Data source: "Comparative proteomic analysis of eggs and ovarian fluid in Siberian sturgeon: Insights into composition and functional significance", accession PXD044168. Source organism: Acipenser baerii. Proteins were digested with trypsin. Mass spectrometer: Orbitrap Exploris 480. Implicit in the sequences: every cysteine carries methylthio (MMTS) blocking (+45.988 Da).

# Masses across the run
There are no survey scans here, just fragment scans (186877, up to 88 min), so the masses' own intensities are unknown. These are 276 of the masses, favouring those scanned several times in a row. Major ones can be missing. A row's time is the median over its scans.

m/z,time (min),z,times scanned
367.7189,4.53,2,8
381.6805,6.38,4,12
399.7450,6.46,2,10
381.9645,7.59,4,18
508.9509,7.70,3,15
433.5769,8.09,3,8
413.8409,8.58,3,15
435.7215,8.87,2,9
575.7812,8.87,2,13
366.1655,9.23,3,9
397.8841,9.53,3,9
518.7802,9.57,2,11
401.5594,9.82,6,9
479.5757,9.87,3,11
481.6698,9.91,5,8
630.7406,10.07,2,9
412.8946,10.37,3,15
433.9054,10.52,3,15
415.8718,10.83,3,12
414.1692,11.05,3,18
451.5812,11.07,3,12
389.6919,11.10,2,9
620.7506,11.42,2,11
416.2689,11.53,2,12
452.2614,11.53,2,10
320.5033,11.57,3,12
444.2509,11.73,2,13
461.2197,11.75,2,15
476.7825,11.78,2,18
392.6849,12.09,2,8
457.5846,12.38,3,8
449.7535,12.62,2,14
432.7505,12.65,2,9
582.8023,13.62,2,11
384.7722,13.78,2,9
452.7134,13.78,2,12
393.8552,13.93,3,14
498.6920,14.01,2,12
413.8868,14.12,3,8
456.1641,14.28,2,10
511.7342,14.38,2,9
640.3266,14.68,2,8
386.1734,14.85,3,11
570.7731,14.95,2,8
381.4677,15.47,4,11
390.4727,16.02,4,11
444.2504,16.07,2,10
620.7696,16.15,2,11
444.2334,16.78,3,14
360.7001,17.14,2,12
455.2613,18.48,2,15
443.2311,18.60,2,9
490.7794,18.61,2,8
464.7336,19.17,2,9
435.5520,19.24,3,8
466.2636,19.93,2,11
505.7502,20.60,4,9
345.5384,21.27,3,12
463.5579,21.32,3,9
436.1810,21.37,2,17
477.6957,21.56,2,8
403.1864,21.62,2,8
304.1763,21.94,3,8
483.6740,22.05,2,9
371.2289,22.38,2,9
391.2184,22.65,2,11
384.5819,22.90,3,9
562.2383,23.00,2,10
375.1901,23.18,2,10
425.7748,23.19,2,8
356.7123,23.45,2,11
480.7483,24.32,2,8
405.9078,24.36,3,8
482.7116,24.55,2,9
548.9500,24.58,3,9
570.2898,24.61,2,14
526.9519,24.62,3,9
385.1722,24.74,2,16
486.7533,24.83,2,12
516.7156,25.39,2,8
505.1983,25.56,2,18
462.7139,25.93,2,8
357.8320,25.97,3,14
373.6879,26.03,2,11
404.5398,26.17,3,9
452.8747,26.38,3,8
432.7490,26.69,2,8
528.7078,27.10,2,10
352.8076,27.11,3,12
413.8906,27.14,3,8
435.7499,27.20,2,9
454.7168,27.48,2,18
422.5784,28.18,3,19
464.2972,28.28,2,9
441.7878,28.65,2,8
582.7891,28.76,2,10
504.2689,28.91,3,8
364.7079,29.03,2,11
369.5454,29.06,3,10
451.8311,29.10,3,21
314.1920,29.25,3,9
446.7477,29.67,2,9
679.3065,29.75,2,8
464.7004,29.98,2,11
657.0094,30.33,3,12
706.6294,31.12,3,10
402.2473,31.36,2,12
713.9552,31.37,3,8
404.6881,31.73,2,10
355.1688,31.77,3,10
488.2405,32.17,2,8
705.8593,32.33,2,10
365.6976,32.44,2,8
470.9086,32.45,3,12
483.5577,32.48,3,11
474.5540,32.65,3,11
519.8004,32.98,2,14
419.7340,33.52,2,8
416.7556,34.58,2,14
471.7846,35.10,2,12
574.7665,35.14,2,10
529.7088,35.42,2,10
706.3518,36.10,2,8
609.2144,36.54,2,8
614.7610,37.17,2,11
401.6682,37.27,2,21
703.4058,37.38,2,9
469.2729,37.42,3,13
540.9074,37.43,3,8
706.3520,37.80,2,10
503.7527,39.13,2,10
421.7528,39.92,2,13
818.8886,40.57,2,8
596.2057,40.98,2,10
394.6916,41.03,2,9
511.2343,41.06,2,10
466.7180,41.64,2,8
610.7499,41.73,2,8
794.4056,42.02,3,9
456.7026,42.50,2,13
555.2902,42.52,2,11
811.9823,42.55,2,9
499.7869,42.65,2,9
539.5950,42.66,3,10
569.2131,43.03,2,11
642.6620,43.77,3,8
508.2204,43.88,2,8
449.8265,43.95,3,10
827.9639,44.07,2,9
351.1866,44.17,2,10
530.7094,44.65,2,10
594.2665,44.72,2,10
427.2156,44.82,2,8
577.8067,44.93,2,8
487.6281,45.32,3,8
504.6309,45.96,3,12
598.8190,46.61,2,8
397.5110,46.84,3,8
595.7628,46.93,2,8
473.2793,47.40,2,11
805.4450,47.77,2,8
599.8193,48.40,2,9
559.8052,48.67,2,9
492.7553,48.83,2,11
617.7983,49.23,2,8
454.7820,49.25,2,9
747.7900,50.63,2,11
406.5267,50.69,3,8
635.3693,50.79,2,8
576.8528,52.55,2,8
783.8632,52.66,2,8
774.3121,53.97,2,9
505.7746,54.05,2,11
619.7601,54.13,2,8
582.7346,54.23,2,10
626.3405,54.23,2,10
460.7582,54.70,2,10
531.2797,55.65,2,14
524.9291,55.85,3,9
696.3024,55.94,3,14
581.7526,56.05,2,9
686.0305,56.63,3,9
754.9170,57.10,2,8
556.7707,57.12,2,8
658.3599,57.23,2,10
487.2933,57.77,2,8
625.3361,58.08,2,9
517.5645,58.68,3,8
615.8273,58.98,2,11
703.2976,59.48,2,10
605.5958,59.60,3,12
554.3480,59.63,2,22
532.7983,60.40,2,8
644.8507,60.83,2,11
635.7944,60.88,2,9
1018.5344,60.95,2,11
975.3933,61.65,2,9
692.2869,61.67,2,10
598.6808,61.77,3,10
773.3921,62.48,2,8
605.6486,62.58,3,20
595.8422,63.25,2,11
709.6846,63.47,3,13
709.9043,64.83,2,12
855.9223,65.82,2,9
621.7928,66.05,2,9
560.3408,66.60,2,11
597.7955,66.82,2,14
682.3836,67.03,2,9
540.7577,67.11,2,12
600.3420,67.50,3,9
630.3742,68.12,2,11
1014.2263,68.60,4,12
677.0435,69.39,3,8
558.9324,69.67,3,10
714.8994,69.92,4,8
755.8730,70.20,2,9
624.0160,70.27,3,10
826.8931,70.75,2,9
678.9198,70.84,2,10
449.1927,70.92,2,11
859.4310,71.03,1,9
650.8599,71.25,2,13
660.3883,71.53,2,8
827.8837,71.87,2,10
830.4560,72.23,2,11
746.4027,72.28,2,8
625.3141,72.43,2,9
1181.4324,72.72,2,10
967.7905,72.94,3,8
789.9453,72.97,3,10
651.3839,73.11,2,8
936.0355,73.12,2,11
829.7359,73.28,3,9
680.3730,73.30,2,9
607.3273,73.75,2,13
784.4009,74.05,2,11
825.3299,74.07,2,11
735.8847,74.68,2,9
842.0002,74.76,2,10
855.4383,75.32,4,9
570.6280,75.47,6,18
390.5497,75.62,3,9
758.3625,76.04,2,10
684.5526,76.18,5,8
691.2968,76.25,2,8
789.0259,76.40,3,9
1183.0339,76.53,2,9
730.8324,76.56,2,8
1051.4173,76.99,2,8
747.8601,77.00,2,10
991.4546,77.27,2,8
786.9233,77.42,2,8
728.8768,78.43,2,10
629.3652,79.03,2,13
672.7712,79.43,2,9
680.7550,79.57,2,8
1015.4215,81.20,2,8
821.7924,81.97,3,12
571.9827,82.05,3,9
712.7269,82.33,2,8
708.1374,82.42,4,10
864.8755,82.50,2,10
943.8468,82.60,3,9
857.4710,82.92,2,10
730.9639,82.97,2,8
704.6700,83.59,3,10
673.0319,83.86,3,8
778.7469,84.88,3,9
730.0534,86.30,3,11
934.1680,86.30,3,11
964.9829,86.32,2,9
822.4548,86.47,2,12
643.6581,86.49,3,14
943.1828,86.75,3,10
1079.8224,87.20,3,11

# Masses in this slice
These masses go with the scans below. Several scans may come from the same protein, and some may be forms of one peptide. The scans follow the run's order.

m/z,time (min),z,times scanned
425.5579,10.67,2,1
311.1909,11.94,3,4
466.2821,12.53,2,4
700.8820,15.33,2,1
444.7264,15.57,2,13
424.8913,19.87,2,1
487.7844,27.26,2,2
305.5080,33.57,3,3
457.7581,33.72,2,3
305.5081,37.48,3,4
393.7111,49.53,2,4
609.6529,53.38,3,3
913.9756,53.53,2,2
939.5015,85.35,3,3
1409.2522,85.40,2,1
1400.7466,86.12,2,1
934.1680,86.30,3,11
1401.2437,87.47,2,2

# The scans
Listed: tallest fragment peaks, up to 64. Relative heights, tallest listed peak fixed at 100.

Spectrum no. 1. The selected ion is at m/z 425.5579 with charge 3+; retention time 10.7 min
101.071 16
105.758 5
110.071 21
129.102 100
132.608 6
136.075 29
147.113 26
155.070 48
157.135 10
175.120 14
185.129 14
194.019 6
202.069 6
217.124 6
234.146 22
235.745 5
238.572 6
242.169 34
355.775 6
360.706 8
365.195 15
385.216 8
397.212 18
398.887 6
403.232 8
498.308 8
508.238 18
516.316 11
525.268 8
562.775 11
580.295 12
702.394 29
Peak assignments:
* 147.113 = y1
* 234.146 = y2
* 397.212 = y3
* 525.268 = y4
* 580.295 = y9^2
* 385.216 = b3
* 498.308 = b4
* 129.102 = y1-H2O
* 508.238 = y4-NH3
* 101.071 = imm Q
* 136.075 = imm Y
Hits:
- LDRLSYQYSK picked at isotope +2	very high

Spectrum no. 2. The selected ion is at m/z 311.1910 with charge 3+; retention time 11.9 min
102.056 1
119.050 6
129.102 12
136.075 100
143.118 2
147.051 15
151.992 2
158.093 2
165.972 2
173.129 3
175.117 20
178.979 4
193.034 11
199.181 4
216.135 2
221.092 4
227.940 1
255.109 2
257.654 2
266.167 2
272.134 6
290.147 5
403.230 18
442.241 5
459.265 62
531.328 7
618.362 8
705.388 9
Peak assignments:
* 175.117 = y1
* 290.147 = y2
* 403.230 = y3
* 531.328 = y4
* 266.167 = y4^2
* 618.362 = y5
* 705.388 = y6
* 158.093 = y1-NH3
* 272.134 = y2-H2O
* 257.654 = y4-NH3^2
* 199.181 = a2
Hits:
- LLSSKLDR	very high

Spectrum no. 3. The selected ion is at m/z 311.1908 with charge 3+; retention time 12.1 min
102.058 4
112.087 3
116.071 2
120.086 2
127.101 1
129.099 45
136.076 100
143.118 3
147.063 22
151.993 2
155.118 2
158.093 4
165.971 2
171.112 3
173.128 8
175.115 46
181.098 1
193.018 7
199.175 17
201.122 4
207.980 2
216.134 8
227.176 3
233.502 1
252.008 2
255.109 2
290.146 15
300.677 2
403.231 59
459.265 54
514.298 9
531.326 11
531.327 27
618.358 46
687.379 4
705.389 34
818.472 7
The same precursor as scan 2 and at about the same time. Shared peaks include scan 2's y2, y3, y4, y5 and y6.
Peak assignments:
* 290.146 = y2
* 403.231 = y3
* 531.326 = y4
* 618.358 = y5
* 705.389 = y6
* 818.472 = y7
* 227.176 = b2
* 158.093 = y1-NH3
* 514.298 = y4-NH3
* 300.677 = y5-H2O^2
* 687.379 = y6-H2O
* 112.087 = imm R-NH3
Hits:
- LLSSKLDR	very high

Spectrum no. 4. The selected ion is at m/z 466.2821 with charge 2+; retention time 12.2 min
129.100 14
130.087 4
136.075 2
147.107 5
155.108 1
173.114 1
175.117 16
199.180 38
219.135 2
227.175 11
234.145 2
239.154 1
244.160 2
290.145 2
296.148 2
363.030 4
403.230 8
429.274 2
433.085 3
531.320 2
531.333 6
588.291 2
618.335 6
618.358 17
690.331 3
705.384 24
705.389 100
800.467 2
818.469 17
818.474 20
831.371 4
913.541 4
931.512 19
Same neutral mass as scan 3, at another charge and at about the same time. The peaks in common include scan 3's b2, y2, y3, y4, y5, y6 and y7.
Peak assignments:
* 175.117 = y1
* 290.145 = y2
* 403.230 = y3
* 531.320 = y4
* 618.358 = y5
* 705.389 = y6
* 818.474 = y7
* 227.175 = b2
* 800.467 = y7-H2O
* 199.180 = a2
Hits:
- LLSSKLDR	very high

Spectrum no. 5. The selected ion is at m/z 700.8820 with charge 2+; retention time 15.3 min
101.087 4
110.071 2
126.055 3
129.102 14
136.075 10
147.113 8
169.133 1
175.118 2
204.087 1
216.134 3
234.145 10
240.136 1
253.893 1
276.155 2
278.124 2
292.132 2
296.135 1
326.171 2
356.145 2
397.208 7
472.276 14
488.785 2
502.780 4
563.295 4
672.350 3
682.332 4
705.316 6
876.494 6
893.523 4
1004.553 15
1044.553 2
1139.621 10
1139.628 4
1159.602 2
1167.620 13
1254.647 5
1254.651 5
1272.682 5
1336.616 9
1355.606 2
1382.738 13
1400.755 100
Peak assignments:
* 147.113 = y1
* 234.145 = y2
* 397.208 = y3
* 1044.553 = y8
* 876.494 = b7
* 1004.553 = b8
* 502.780 = b8^2
* 1167.620 = b9
* 1254.647 = b10
* 129.102 = y1-H2O
* 216.134 = y2-H2O
* 1139.621 = a9
* 1400.755 = parent
* 136.075 = imm Y
Hits:
- KLDRLSYQYSK	very high

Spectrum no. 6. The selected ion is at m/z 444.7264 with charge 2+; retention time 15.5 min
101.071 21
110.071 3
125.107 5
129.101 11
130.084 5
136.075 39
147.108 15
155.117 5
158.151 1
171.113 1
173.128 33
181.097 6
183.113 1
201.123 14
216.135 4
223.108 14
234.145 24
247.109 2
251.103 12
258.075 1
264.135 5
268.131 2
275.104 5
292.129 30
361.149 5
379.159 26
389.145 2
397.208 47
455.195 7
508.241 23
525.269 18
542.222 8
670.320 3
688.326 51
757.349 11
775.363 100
Peak assignments:
* 234.145 = y2
* 397.208 = y3
* 525.269 = y4
* 688.326 = y5
* 775.363 = y6
* 201.123 = b2
* 129.101 = y1-H2O
* 216.135 = y2-H2O
* 508.241 = y4-NH3
* 670.320 = y5-H2O
* 757.349 = y6-H2O
* 183.113 = b2-H2O
* 173.128 = a2
* 223.108 = int(SY-CO)
* 251.103 = int(SY)
* 264.135 = int(YQ-CO)
* 292.129 = int(YQ)
* 361.149 = int(SYQ-H2O)
* 379.159 = int(SYQ)
* 455.195 = int(YQY)
* 542.222 = int(SYQY)
* 101.071 = imm Q
* 136.075 = imm Y
Hits:
- LSYQYSK	very high

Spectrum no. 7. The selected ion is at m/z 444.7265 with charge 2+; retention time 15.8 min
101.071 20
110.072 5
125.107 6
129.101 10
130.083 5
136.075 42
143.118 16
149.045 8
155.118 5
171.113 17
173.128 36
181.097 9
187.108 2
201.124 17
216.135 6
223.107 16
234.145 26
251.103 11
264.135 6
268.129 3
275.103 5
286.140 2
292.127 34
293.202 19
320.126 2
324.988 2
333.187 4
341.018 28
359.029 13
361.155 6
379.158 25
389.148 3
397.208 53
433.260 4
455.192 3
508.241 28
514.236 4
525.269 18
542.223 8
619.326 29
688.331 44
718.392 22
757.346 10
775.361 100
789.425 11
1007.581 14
Same precursor as scan 6 and at about the same time. The peaks in common include that scan's b2, y2, y3, y4, y5 and y6.
Peak assignments:
* 234.145 = y2
* 397.208 = y3
* 525.269 = y4
* 688.331 = y5
* 775.361 = y6
* 201.124 = b2
* 129.101 = y1-H2O
* 216.135 = y2-H2O
* 508.241 = y4-NH3
* 757.346 = y6-H2O
* 173.128 = a2
* 223.107 = int(SY-CO)
* 251.103 = int(SY)
* 264.135 = int(YQ-CO)
* 292.127 = int(YQ)
* 455.192 = int(YQY)
* 542.223 = int(SYQY)
* 101.071 = imm Q
* 136.075 = imm Y
Hits:
- LSYQYSK	very high

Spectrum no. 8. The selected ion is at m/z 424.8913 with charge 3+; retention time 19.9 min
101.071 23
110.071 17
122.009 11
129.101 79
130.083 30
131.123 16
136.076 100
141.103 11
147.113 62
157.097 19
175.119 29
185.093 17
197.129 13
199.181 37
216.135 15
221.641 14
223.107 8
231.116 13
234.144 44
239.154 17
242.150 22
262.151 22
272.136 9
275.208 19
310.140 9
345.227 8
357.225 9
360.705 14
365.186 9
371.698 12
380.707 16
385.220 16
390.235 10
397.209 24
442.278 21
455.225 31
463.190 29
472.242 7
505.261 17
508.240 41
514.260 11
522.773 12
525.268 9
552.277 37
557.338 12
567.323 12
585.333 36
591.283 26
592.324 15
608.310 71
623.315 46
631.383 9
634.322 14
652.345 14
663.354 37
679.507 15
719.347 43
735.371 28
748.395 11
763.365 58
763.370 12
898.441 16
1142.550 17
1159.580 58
Compared with scan 5, this peptide measures about 128.10 Da lighter. Recurring here: scan 5's y1, y2 and y3. Moved by the same mass: that scan's b7 to 748.395 (b6 here).
Peak assignments:
* 147.113 = y1
* 234.144 = y2
* 397.209 = y3
* 525.268 = y4
* 522.773 = y8^2
* 1159.580 = y9
* 385.220 = b3
* 585.333 = b5
* 748.395 = b6
* 129.101 = y1-H2O
* 216.135 = y2-H2O
* 508.240 = y4-NH3
* 514.260 = y8-NH3^2
* 1142.550 = y9-NH3
* 567.323 = b5-H2O
* 357.225 = a3
* 557.338 = a5
* 101.071 = imm Q
* 136.076 = imm Y
Hits:
- LDRLSYQYSK	very high

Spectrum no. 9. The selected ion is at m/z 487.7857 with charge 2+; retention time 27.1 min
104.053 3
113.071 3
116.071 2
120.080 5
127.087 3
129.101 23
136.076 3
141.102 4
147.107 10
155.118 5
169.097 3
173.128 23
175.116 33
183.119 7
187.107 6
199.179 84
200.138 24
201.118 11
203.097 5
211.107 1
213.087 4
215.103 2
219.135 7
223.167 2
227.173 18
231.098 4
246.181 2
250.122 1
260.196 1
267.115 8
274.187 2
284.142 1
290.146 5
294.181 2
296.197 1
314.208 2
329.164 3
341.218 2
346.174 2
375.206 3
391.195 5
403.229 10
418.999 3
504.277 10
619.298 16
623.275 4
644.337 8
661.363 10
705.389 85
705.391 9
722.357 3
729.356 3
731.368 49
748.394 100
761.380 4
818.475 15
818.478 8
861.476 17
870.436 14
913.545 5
Against scan 2, this peptide measures about 43.01 Da heavier. Recurring here: scan 2's y1, y2 and y3. Shifted by that mass: that scan's y5 to 661.363, y6 to 748.394.
Peak assignments:
* 175.116 = y1
* 290.146 = y2
* 403.229 = y3
* 661.363 = y5
* 748.394 = y6
* 861.476 = y7
* 227.173 = b2
* 314.208 = b3
* 644.337 = y5-NH3
* 731.368 = y6-NH3
* 296.197 = b3-H2O
* 199.179 = a2
* 346.174 = int(SSK[Carbamyl])
Hits:
- LLSSK[Carbamyl]LDR	high

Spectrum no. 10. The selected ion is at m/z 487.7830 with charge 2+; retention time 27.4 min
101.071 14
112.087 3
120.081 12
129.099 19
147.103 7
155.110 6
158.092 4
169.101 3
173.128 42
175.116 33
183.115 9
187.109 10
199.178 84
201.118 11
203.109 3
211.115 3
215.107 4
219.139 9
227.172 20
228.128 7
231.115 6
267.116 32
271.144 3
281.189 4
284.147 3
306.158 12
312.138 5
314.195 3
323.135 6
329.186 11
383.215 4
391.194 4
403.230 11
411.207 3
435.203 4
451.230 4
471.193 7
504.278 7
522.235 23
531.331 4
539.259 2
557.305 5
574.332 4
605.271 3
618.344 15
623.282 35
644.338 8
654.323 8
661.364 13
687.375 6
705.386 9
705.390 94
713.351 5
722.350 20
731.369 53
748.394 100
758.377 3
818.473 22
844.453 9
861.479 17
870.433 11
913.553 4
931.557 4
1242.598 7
The same precursor as scan 9 and at about the same time. Recurring here: scan 9's y1, y3, y5, y6 and y7.
Peak assignments:
* 175.116 = y1
* 403.230 = y3
* 574.332 = y4
* 661.364 = y5
* 748.394 = y6
* 861.479 = y7
* 158.092 = y1-NH3
* 557.305 = y4-NH3
* 644.338 = y5-NH3
* 731.369 = y6-NH3
* 844.453 = y7-NH3
* 199.178 = a2
* 112.087 = imm R-NH3
Hits:
- LLSSK[Carbamyl]LDR	high

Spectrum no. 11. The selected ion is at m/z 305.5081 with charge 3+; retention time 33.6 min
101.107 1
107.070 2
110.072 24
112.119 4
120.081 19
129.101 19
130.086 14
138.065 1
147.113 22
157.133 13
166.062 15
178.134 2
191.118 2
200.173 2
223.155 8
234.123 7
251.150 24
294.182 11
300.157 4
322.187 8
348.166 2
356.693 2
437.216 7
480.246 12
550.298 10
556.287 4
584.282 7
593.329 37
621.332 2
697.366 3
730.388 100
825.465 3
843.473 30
Peak assignments:
* 147.113 = y1
* 294.182 = y2
* 480.246 = y4
* 593.329 = y5
* 730.388 = y6
* 843.473 = y7
* 322.187 = b3
* 550.298 = b5
* 621.332 = b6
* 129.101 = y1-H2O
* 130.086 = y1-NH3
* 356.693 = y6-H2O^2
* 825.465 = y7-H2O
* 157.133 = a2
* 223.155 = int(IH-CO)
* 251.150 = int(IH)
* 300.157 = int(LDA)
* 437.216 = int(HLDA)
* 101.107 = imm K
* 110.072 = imm H
* 120.081 = imm F
Hits:
- AIHLDAFK	very high

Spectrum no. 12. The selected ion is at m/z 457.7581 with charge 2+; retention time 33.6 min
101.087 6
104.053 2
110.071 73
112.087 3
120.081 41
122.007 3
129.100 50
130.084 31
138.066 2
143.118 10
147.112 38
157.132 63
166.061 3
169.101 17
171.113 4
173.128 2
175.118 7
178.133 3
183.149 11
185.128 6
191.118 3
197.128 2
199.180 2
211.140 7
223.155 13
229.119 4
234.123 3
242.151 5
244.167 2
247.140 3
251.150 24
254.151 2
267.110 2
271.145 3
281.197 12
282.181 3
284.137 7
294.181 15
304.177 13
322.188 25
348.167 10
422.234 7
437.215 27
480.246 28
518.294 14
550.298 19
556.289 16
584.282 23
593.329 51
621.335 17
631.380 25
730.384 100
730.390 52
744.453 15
Same neutral mass as scan 11, in a different charge state and at about the same time. Recurring here: scan 11's b3, b5, b6, y1, y2, y4, y5 and y6.
Peak assignments:
* 147.112 = y1
* 294.181 = y2
* 480.246 = y4
* 593.329 = y5
* 730.390 = y6
* 422.234 = y7^2
* 185.128 = b2
* 322.188 = b3
* 550.298 = b5
* 621.335 = b6
* 130.084 = y1-NH3
* 304.177 = b3-H2O
* 157.132 = a2
* 223.155 = int(IH-CO)
* 229.119 = int(LD)
* 251.150 = int(IH)
* 437.215 = int(HLDA)
* 110.071 = imm H
* 120.081 = imm F
Hits:
- AIHLDAFK	very high

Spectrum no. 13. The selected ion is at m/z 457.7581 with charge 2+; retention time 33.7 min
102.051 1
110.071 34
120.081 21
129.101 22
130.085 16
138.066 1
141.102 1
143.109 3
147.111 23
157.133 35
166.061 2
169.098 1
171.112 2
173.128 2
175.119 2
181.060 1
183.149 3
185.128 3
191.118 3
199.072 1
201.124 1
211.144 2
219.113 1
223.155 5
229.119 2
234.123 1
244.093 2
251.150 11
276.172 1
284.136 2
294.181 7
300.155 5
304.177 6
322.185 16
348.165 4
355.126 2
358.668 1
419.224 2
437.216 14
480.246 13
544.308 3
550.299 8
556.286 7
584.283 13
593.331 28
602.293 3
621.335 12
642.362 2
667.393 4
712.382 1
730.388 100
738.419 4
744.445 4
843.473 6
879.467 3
Same precursor as scan 12 and at about the same time. The peaks in common include that scan's b3, b5, b6, y1, y2, y4, y5 and y6.
Peak assignments:
* 147.111 = y1
* 294.181 = y2
* 480.246 = y4
* 593.331 = y5
* 730.388 = y6
* 843.473 = y7
* 185.128 = b2
* 322.185 = b3
* 550.299 = b5
* 621.335 = b6
* 129.101 = y1-H2O
* 130.085 = y1-NH3
* 276.172 = y2-H2O
* 712.382 = y6-H2O
* 304.177 = b3-H2O
* 157.133 = a2
* 191.118 = int(AF-CO)
* 201.124 = int(LD-CO)
* 219.113 = int(AF)
* 223.155 = int(IH-CO)
* 229.119 = int(LD)
* 251.150 = int(IH)
* 300.155 = int(LDA)
* 437.216 = int(HLDA)
* 110.071 = imm H
* 120.081 = imm F
Hits:
- AIHLDAFK	very high

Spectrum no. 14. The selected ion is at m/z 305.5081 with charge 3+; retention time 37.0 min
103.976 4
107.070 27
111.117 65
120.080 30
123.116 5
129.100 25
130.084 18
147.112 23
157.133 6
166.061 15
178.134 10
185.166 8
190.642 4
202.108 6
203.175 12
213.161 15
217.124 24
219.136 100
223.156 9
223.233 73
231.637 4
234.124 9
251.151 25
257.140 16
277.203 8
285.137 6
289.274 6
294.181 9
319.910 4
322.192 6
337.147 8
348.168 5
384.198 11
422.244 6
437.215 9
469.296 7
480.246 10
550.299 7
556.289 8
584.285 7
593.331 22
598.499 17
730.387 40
Same precursor as scan 11, but 3 min later. The peaks in common include scan 11's b3, b5, y1, y2, y4, y5 and y6.
Peak assignments:
* 147.112 = y1
* 294.181 = y2
* 480.246 = y4
* 593.331 = y5
* 730.387 = y6
* 422.244 = y7^2
* 322.192 = b3
* 550.299 = b5
* 130.084 = y1-NH3
* 157.133 = a2
* 437.215 = int(HLDA)
* 120.080 = imm F
Hits:
- AIHLDAFK	very high

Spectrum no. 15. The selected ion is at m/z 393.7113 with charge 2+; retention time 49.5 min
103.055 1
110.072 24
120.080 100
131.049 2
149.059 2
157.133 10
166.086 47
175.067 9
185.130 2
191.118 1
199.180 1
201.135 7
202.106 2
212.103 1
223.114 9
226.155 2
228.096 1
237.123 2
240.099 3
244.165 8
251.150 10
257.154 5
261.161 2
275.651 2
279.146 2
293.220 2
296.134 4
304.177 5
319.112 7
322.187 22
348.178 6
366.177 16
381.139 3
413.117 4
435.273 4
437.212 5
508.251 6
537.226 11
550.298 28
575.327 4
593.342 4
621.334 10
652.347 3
Compared with scan 12, this peptide measures about 128.09 Da lighter. Shared peaks include scan 12's b2, b3, b5 and b6. Moved by the same mass: that scan's y2 to 166.086 (y1 here).
Peak assignments:
* 166.086 = y1
* 237.123 = y2
* 185.130 = b2
* 322.187 = b3
* 435.273 = b4
* 550.298 = b5
* 275.651 = b5^2
* 621.334 = b6
* 304.177 = b3-H2O
* 157.133 = a2
* 593.342 = a6
* 251.150 = int(IH)
* 366.177 = int(HLD)
* 437.212 = int(HLDA)
* 110.072 = imm H
* 120.080 = imm F
Hits:
- AIHLDAF	high

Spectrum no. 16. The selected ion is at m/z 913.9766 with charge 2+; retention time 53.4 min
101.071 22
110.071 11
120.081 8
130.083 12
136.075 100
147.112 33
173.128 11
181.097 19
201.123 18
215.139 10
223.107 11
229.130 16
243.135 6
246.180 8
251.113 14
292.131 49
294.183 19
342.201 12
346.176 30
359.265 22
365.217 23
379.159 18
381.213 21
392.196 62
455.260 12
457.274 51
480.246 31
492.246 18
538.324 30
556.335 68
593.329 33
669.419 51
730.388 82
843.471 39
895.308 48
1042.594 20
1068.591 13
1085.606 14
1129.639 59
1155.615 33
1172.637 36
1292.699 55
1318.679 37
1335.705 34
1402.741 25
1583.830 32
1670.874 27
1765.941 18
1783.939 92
Compared with scan 11, the neutral mass is about 912.44 Da heavier. Shared peaks include scan 11's y1, y2, y4, y5, y6 and y7.
Peak assignments:
* 147.112 = y1
* 294.183 = y2
* 365.217 = y3
* 480.246 = y4
* 593.329 = y5
* 730.388 = y6
* 843.471 = y7
* 1085.606 = y9
* 1172.637 = y10
* 1335.705 = y11
* 201.123 = b2
* 492.246 = b4
* 1068.591 = y9-NH3
* 1155.615 = y10-NH3
* 1318.679 = y11-NH3
* 346.176 = b3-H2O
* 173.128 = a2
* 292.131 = int(YQ)
* 379.159 = int(SYQ)
* 101.071 = imm Q
* 110.071 = imm H
* 120.081 = imm F
* 136.075 = imm Y
Hits:
- LSYQYSK[Carbamyl]AIHLDAFK	high

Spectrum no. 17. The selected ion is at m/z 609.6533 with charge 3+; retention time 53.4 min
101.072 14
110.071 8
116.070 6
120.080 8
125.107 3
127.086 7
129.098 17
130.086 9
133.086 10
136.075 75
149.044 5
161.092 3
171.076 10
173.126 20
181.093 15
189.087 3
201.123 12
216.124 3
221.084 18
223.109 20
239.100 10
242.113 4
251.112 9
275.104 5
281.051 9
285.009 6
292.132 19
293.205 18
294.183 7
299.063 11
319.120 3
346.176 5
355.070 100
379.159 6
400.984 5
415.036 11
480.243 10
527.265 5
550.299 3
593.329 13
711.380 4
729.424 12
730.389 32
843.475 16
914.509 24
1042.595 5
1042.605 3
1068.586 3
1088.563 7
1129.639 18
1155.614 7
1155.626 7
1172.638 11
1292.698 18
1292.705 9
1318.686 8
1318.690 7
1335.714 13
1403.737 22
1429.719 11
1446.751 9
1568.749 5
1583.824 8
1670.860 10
The same neutral mass and time as scan 16, whose b2, y2, y4, y5, y6, y7, y10 and y11 recur. So it is probably the same peptide, although on its own this scan gives no match.
Peak assignments: nothing assigned
Hits: none found

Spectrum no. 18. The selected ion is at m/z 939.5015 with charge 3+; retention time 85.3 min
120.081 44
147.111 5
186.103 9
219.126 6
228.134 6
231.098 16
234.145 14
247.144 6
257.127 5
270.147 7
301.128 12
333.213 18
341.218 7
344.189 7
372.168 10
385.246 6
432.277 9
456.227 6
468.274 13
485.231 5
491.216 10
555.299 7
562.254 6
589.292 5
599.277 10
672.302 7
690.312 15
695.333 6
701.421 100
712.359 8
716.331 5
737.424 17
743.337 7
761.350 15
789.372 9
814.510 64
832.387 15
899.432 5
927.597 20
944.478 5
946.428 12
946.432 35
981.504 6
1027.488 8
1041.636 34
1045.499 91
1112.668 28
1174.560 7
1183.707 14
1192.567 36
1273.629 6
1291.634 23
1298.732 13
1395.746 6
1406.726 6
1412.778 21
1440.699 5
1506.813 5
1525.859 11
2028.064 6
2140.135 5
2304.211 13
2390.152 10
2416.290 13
Peak assignments:
* 147.111 = y1
* 234.145 = y2
* 333.213 = y3
* 432.277 = y4
* 701.421 = y7
* 814.510 = y8
* 927.597 = y9
* 1041.636 = y10
* 1112.668 = y11
* 1183.707 = y12
* 1298.732 = y13
* 1412.778 = y14
* 1525.859 = y15
* 231.098 = b2
* 491.216 = b4
* 562.254 = b5
* 690.312 = b7
* 761.350 = b8
* 832.387 = b9
* 946.428 = b10
* 1045.499 = b11
* 1192.567 = b12
* 1291.634 = b13
* 1395.746 = y14-NH3
* 672.302 = b7-H2O
* 743.337 = b8-H2O
* 981.504 = b11-CH4SO
* 1027.488 = b11-H2O
* 1174.560 = b12-H2O
* 1273.629 = b13-H2O
* 228.134 = int(IN)
* 247.144 = int(VF)
* 270.147 = int(PTA)
* 341.218 = int(NIL)
* 120.081 = imm F
Hits:
- TELM[Oxidation]AGAAANVFVINDAANILPTAVVSK	very high

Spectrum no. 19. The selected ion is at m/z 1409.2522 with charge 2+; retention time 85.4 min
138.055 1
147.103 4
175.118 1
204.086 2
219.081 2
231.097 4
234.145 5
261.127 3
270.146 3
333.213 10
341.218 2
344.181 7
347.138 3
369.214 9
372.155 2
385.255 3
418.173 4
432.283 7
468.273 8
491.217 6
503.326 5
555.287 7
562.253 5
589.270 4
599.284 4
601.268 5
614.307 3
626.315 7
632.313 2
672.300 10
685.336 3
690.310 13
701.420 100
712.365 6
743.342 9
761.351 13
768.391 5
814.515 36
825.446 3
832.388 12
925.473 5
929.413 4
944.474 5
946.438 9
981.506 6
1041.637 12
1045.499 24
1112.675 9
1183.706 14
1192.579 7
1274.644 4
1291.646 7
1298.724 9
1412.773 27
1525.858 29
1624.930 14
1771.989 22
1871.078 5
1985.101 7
Peak assignments:
* 234.145 = y2
* 333.213 = y3
* 432.283 = y4
* 503.326 = y5
* 701.420 = y7
* 814.515 = y8
* 1041.637 = y10
* 1112.675 = y11
* 1183.706 = y12
* 1298.724 = y13
* 1412.773 = y14
* 1525.858 = y15
* 1624.930 = y16
* 1771.989 = y17
* 1871.078 = y18
* 1985.101 = y19
* 231.097 = b2
* 344.181 = b3
* 491.217 = b4
* 562.253 = b5
* 690.310 = b7
* 761.351 = b8
* 832.388 = b9
* 946.438 = b10
* 1045.499 = b11
* 1192.579 = b12
* 1291.646 = b13
* 601.268 = b6-H2O
* 626.315 = b7-CH4SO
* 672.300 = b7-H2O
* 743.342 = b8-H2O
* 768.391 = b9-CH4SO
* 929.413 = b10-NH3
* 981.506 = b11-CH4SO
* 219.081 = int(M[Oxidation]A)
* 261.127 = int(LM[Oxidation])
* 270.146 = int(PTA)
* 341.218 = int(NIL)
* 347.138 = int(M[Oxidation]AGA)
* 369.214 = int(PTAV)
* 372.155 = int(NDAA)
Hits:
- TELM[Oxidation]AGAAANVFVINDAANILPTAVVSK picked at isotope +1	very high

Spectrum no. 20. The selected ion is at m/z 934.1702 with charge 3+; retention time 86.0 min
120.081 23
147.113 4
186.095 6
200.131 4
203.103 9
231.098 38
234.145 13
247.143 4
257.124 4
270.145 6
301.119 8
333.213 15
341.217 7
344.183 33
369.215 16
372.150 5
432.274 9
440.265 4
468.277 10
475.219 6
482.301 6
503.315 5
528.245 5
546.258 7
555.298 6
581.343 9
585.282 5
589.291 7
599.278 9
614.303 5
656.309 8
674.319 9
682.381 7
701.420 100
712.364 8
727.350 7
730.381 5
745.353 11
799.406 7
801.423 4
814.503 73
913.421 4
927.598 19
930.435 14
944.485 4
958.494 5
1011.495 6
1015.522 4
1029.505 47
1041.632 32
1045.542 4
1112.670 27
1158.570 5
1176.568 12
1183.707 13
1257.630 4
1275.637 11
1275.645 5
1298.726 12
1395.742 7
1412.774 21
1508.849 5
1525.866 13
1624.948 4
Relative to scan 18, the neutral mass is about 15.99 Da lighter. The peaks in common include that scan's y8, y9, y10, y11, y12, y13, y14 and y15. Shifted by that mass: scan 18's b4 to 475.219, b5 to 546.258, b7 to 674.319, b8 to 745.353, b10 to 930.435.
Peak assignments:
* 147.113 = y1
* 234.145 = y2
* 333.213 = y3
* 503.315 = y5
* 701.420 = y7
* 814.503 = y8
* 927.598 = y9
* 1041.632 = y10
* 1112.670 = y11
* 1183.707 = y12
* 1298.726 = y13
* 1412.774 = y14
* 1525.866 = y15
* 1624.948 = y16
* 231.098 = b2
* 344.183 = b3
* 475.219 = b4
* 546.258 = b5
* 674.319 = b7
* 745.353 = b8
* 930.435 = b10
* 1029.505 = b11
* 1176.568 = b12
* 1275.637 = b13
* 1395.742 = y14-NH3
* 1508.849 = y15-NH3
* 528.245 = b5-H2O
* 656.309 = b7-H2O
* 727.350 = b8-H2O
* 913.421 = b10-NH3
* 1011.495 = b11-H2O
* 1158.570 = b12-H2O
* 1257.630 = b13-H2O
* 203.103 = a2
* 247.143 = int(VF)
* 257.124 = int(AAN)
* 270.145 = int(PTA)
* 341.217 = int(NIL)
* 369.215 = int(PTAV)
* 372.150 = int(NDAA)
* 120.081 = imm F
Hits:
- TELMAGAAANVFVINDAANILPTAVVSK	very high

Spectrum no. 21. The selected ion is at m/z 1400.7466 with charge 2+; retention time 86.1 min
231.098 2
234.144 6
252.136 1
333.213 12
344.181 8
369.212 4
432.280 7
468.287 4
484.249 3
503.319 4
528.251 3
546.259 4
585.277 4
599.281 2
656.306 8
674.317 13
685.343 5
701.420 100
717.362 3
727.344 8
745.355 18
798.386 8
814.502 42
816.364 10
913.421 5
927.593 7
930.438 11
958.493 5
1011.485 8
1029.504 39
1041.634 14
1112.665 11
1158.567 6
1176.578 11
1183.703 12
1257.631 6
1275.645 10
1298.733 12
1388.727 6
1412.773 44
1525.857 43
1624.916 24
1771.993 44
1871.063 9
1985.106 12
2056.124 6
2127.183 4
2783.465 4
The same neutral mass as scan 20, at another charge and at about the same time. Recurring here: scan 20's y9, y10, y11, y12, y13, y14, y15 and y16.
Peak assignments:
* 234.144 = y2
* 333.213 = y3
* 432.280 = y4
* 503.319 = y5
* 701.420 = y7
* 814.502 = y8
* 927.593 = y9
* 1041.634 = y10
* 1112.665 = y11
* 1183.703 = y12
* 1298.733 = y13
* 1412.773 = y14
* 1525.857 = y15
* 1624.916 = y16
* 1771.993 = y17
* 1871.063 = y18
* 1985.106 = y19
* 2056.124 = y20
* 2127.183 = y21
* 231.098 = b2
* 344.181 = b3
* 546.259 = b5
* 674.317 = b7
* 745.355 = b8
* 930.438 = b10
* 1029.504 = b11
* 1176.578 = b12
* 1275.645 = b13
* 1388.727 = b14
* 528.251 = b5-H2O
* 656.306 = b7-H2O
* 727.344 = b8-H2O
* 798.386 = b9-H2O
* 1011.485 = b11-H2O
* 1158.567 = b12-H2O
* 1257.631 = b13-H2O
* 717.362 = a8
* 369.212 = int(PTAV)
Hits:
- TELMAGAAANVFVINDAANILPTAVVSK	very high

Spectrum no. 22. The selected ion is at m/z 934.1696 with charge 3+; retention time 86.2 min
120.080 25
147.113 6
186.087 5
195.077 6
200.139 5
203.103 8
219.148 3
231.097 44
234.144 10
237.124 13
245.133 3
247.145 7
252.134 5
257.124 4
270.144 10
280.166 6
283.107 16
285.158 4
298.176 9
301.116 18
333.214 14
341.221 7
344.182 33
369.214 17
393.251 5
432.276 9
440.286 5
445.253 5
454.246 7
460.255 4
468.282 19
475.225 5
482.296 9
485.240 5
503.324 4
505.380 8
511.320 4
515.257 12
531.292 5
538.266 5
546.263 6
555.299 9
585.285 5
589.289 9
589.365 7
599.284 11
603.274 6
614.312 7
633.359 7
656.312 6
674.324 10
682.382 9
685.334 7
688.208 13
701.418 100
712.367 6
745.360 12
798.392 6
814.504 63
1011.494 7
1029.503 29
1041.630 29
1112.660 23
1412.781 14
The same precursor as scan 20 and at about the same time. Recurring here: scan 20's y2, y3, y5, y7, y8, y10, y11 and y14.
Peak assignments:
* 147.113 = y1
* 234.144 = y2
* 333.214 = y3
* 432.276 = y4
* 503.324 = y5
* 701.418 = y7
* 814.504 = y8
* 1041.630 = y10
* 1112.660 = y11
* 1412.781 = y14
* 231.097 = b2
* 344.182 = b3
* 475.225 = b4
* 546.263 = b5
* 603.274 = b6
* 674.324 = b7
* 745.360 = b8
* 1029.503 = b11
* 656.312 = b7-H2O
* 798.392 = b9-H2O
* 1011.494 = b11-H2O
* 203.103 = a2
* 186.087 = int(AN)
* 219.148 = int(VF-CO)
* 245.133 = int(LM)
* 247.145 = int(VF)
* 252.134 = int(PTA-H2O)
* 257.124 = int(AAN)
* 270.144 = int(PTA)
* 285.158 = int(ANV)
* 301.116 = int(NDA)
* 341.221 = int(NIL)
* 369.214 = int(PTAV)
* 460.255 = int(NVFV)
* 468.282 = int(PTAVV)
* 120.080 = imm F
Hits:
- TELMAGAAANVFVINDAANILPTAVVSK	very high

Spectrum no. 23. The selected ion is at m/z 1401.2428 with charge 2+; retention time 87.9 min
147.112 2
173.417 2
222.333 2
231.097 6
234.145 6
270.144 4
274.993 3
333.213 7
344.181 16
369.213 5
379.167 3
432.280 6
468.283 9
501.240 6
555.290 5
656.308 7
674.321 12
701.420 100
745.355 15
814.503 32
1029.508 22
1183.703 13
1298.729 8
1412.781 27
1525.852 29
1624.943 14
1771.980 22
Peak assignments:
* 147.112 = y1
* 234.145 = y2
* 333.213 = y3
* 432.280 = y4
* 701.420 = y7
* 814.503 = y8
* 1183.703 = y12
* 1298.729 = y13
* 1412.781 = y14
* 1525.852 = y15
* 1624.943 = y16
* 1771.980 = y17
* 231.097 = b2
* 344.181 = b3
* 674.321 = b7
* 745.355 = b8
* 1029.508 = b11
* 656.308 = b7-H2O
* 270.144 = int(PTA)
* 369.213 = int(PTAV)
* 468.283 = int(PTAVV)
Hits:
- TELMAGAAANVFVINDAANILPTAVVSK picked at isotope +1	moderate
- TELMAGAAAN[Deamidated]VFVINDAANILPTAVVSK	very low
The extra dalton could be deamidation or an isotope peak.

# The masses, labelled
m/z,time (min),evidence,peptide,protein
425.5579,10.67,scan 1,LDRLSYQYSK picked at isotope +2,Vitellogenin-like (A0AAD8G1Q3)
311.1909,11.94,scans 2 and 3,LLSSKLDR,Vitellogenin-like (A0AAD8G1Q3)
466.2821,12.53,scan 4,LLSSKLDR,Vitellogenin-like (A0AAD8G1Q3)
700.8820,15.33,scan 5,KLDRLSYQYSK,Vitellogenin-like (A0AAD8G1Q3)
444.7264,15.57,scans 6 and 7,LSYQYSK,Vitellogenin-like (A0AAD8G1Q3)
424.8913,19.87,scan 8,LDRLSYQYSK,Vitellogenin-like (A0AAD8G1Q3)
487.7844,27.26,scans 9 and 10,LLSSK[Carbamyl]LDR,Vitellogenin-like (A0AAD8G1Q3)
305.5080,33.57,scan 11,AIHLDAFK,Vitellogenin-like (A0AAD8G1Q3)
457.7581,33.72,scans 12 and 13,AIHLDAFK,Vitellogenin-like (A0AAD8G1Q3)
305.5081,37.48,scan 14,AIHLDAFK,Vitellogenin-like (A0AAD8G1Q3)
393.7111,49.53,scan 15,AIHLDAF,Vitellogenin-like (A0AAD8G1Q3)
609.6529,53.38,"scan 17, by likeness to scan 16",LSYQYSK[Carbamyl]AIHLDAFK,Vitellogenin-like (A0AAD8G1Q3)
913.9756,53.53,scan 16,LSYQYSK[Carbamyl]AIHLDAFK,Vitellogenin-like (A0AAD8G1Q3)
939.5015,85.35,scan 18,TELM[Oxidation]AGAAANVFVINDAANILPTAVVSK,Vitellogenin-like (A0AAD8G1Q3)
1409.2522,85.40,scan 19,TELM[Oxidation]AGAAANVFVINDAANILPTAVVSK picked at isotope +1,Vitellogenin-like (A0AAD8G1Q3)
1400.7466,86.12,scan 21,TELMAGAAANVFVINDAANILPTAVVSK,Vitellogenin-like (A0AAD8G1Q3)
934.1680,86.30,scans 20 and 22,TELMAGAAANVFVINDAANILPTAVVSK,Vitellogenin-like (A0AAD8G1Q3)
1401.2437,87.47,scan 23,TELMAGAAANVFVINDAANILPTAVVSK picked at isotope +1 (uncertain),Vitellogenin-like (A0AAD8G1Q3)

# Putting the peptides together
- Scans 1, 2, 3, 4, 5, 6, 7, 8, 9, 10, 11, 12, 13, 14, 15, 16, 18, 19, 20, 21, 22 and 23: 8 peptides of Vitellogenin-like (AOXY_G13922, A0AAD8G1Q3, Acipenser oxyrinchus). These scans cover residues 615-665 of its 1749 residues.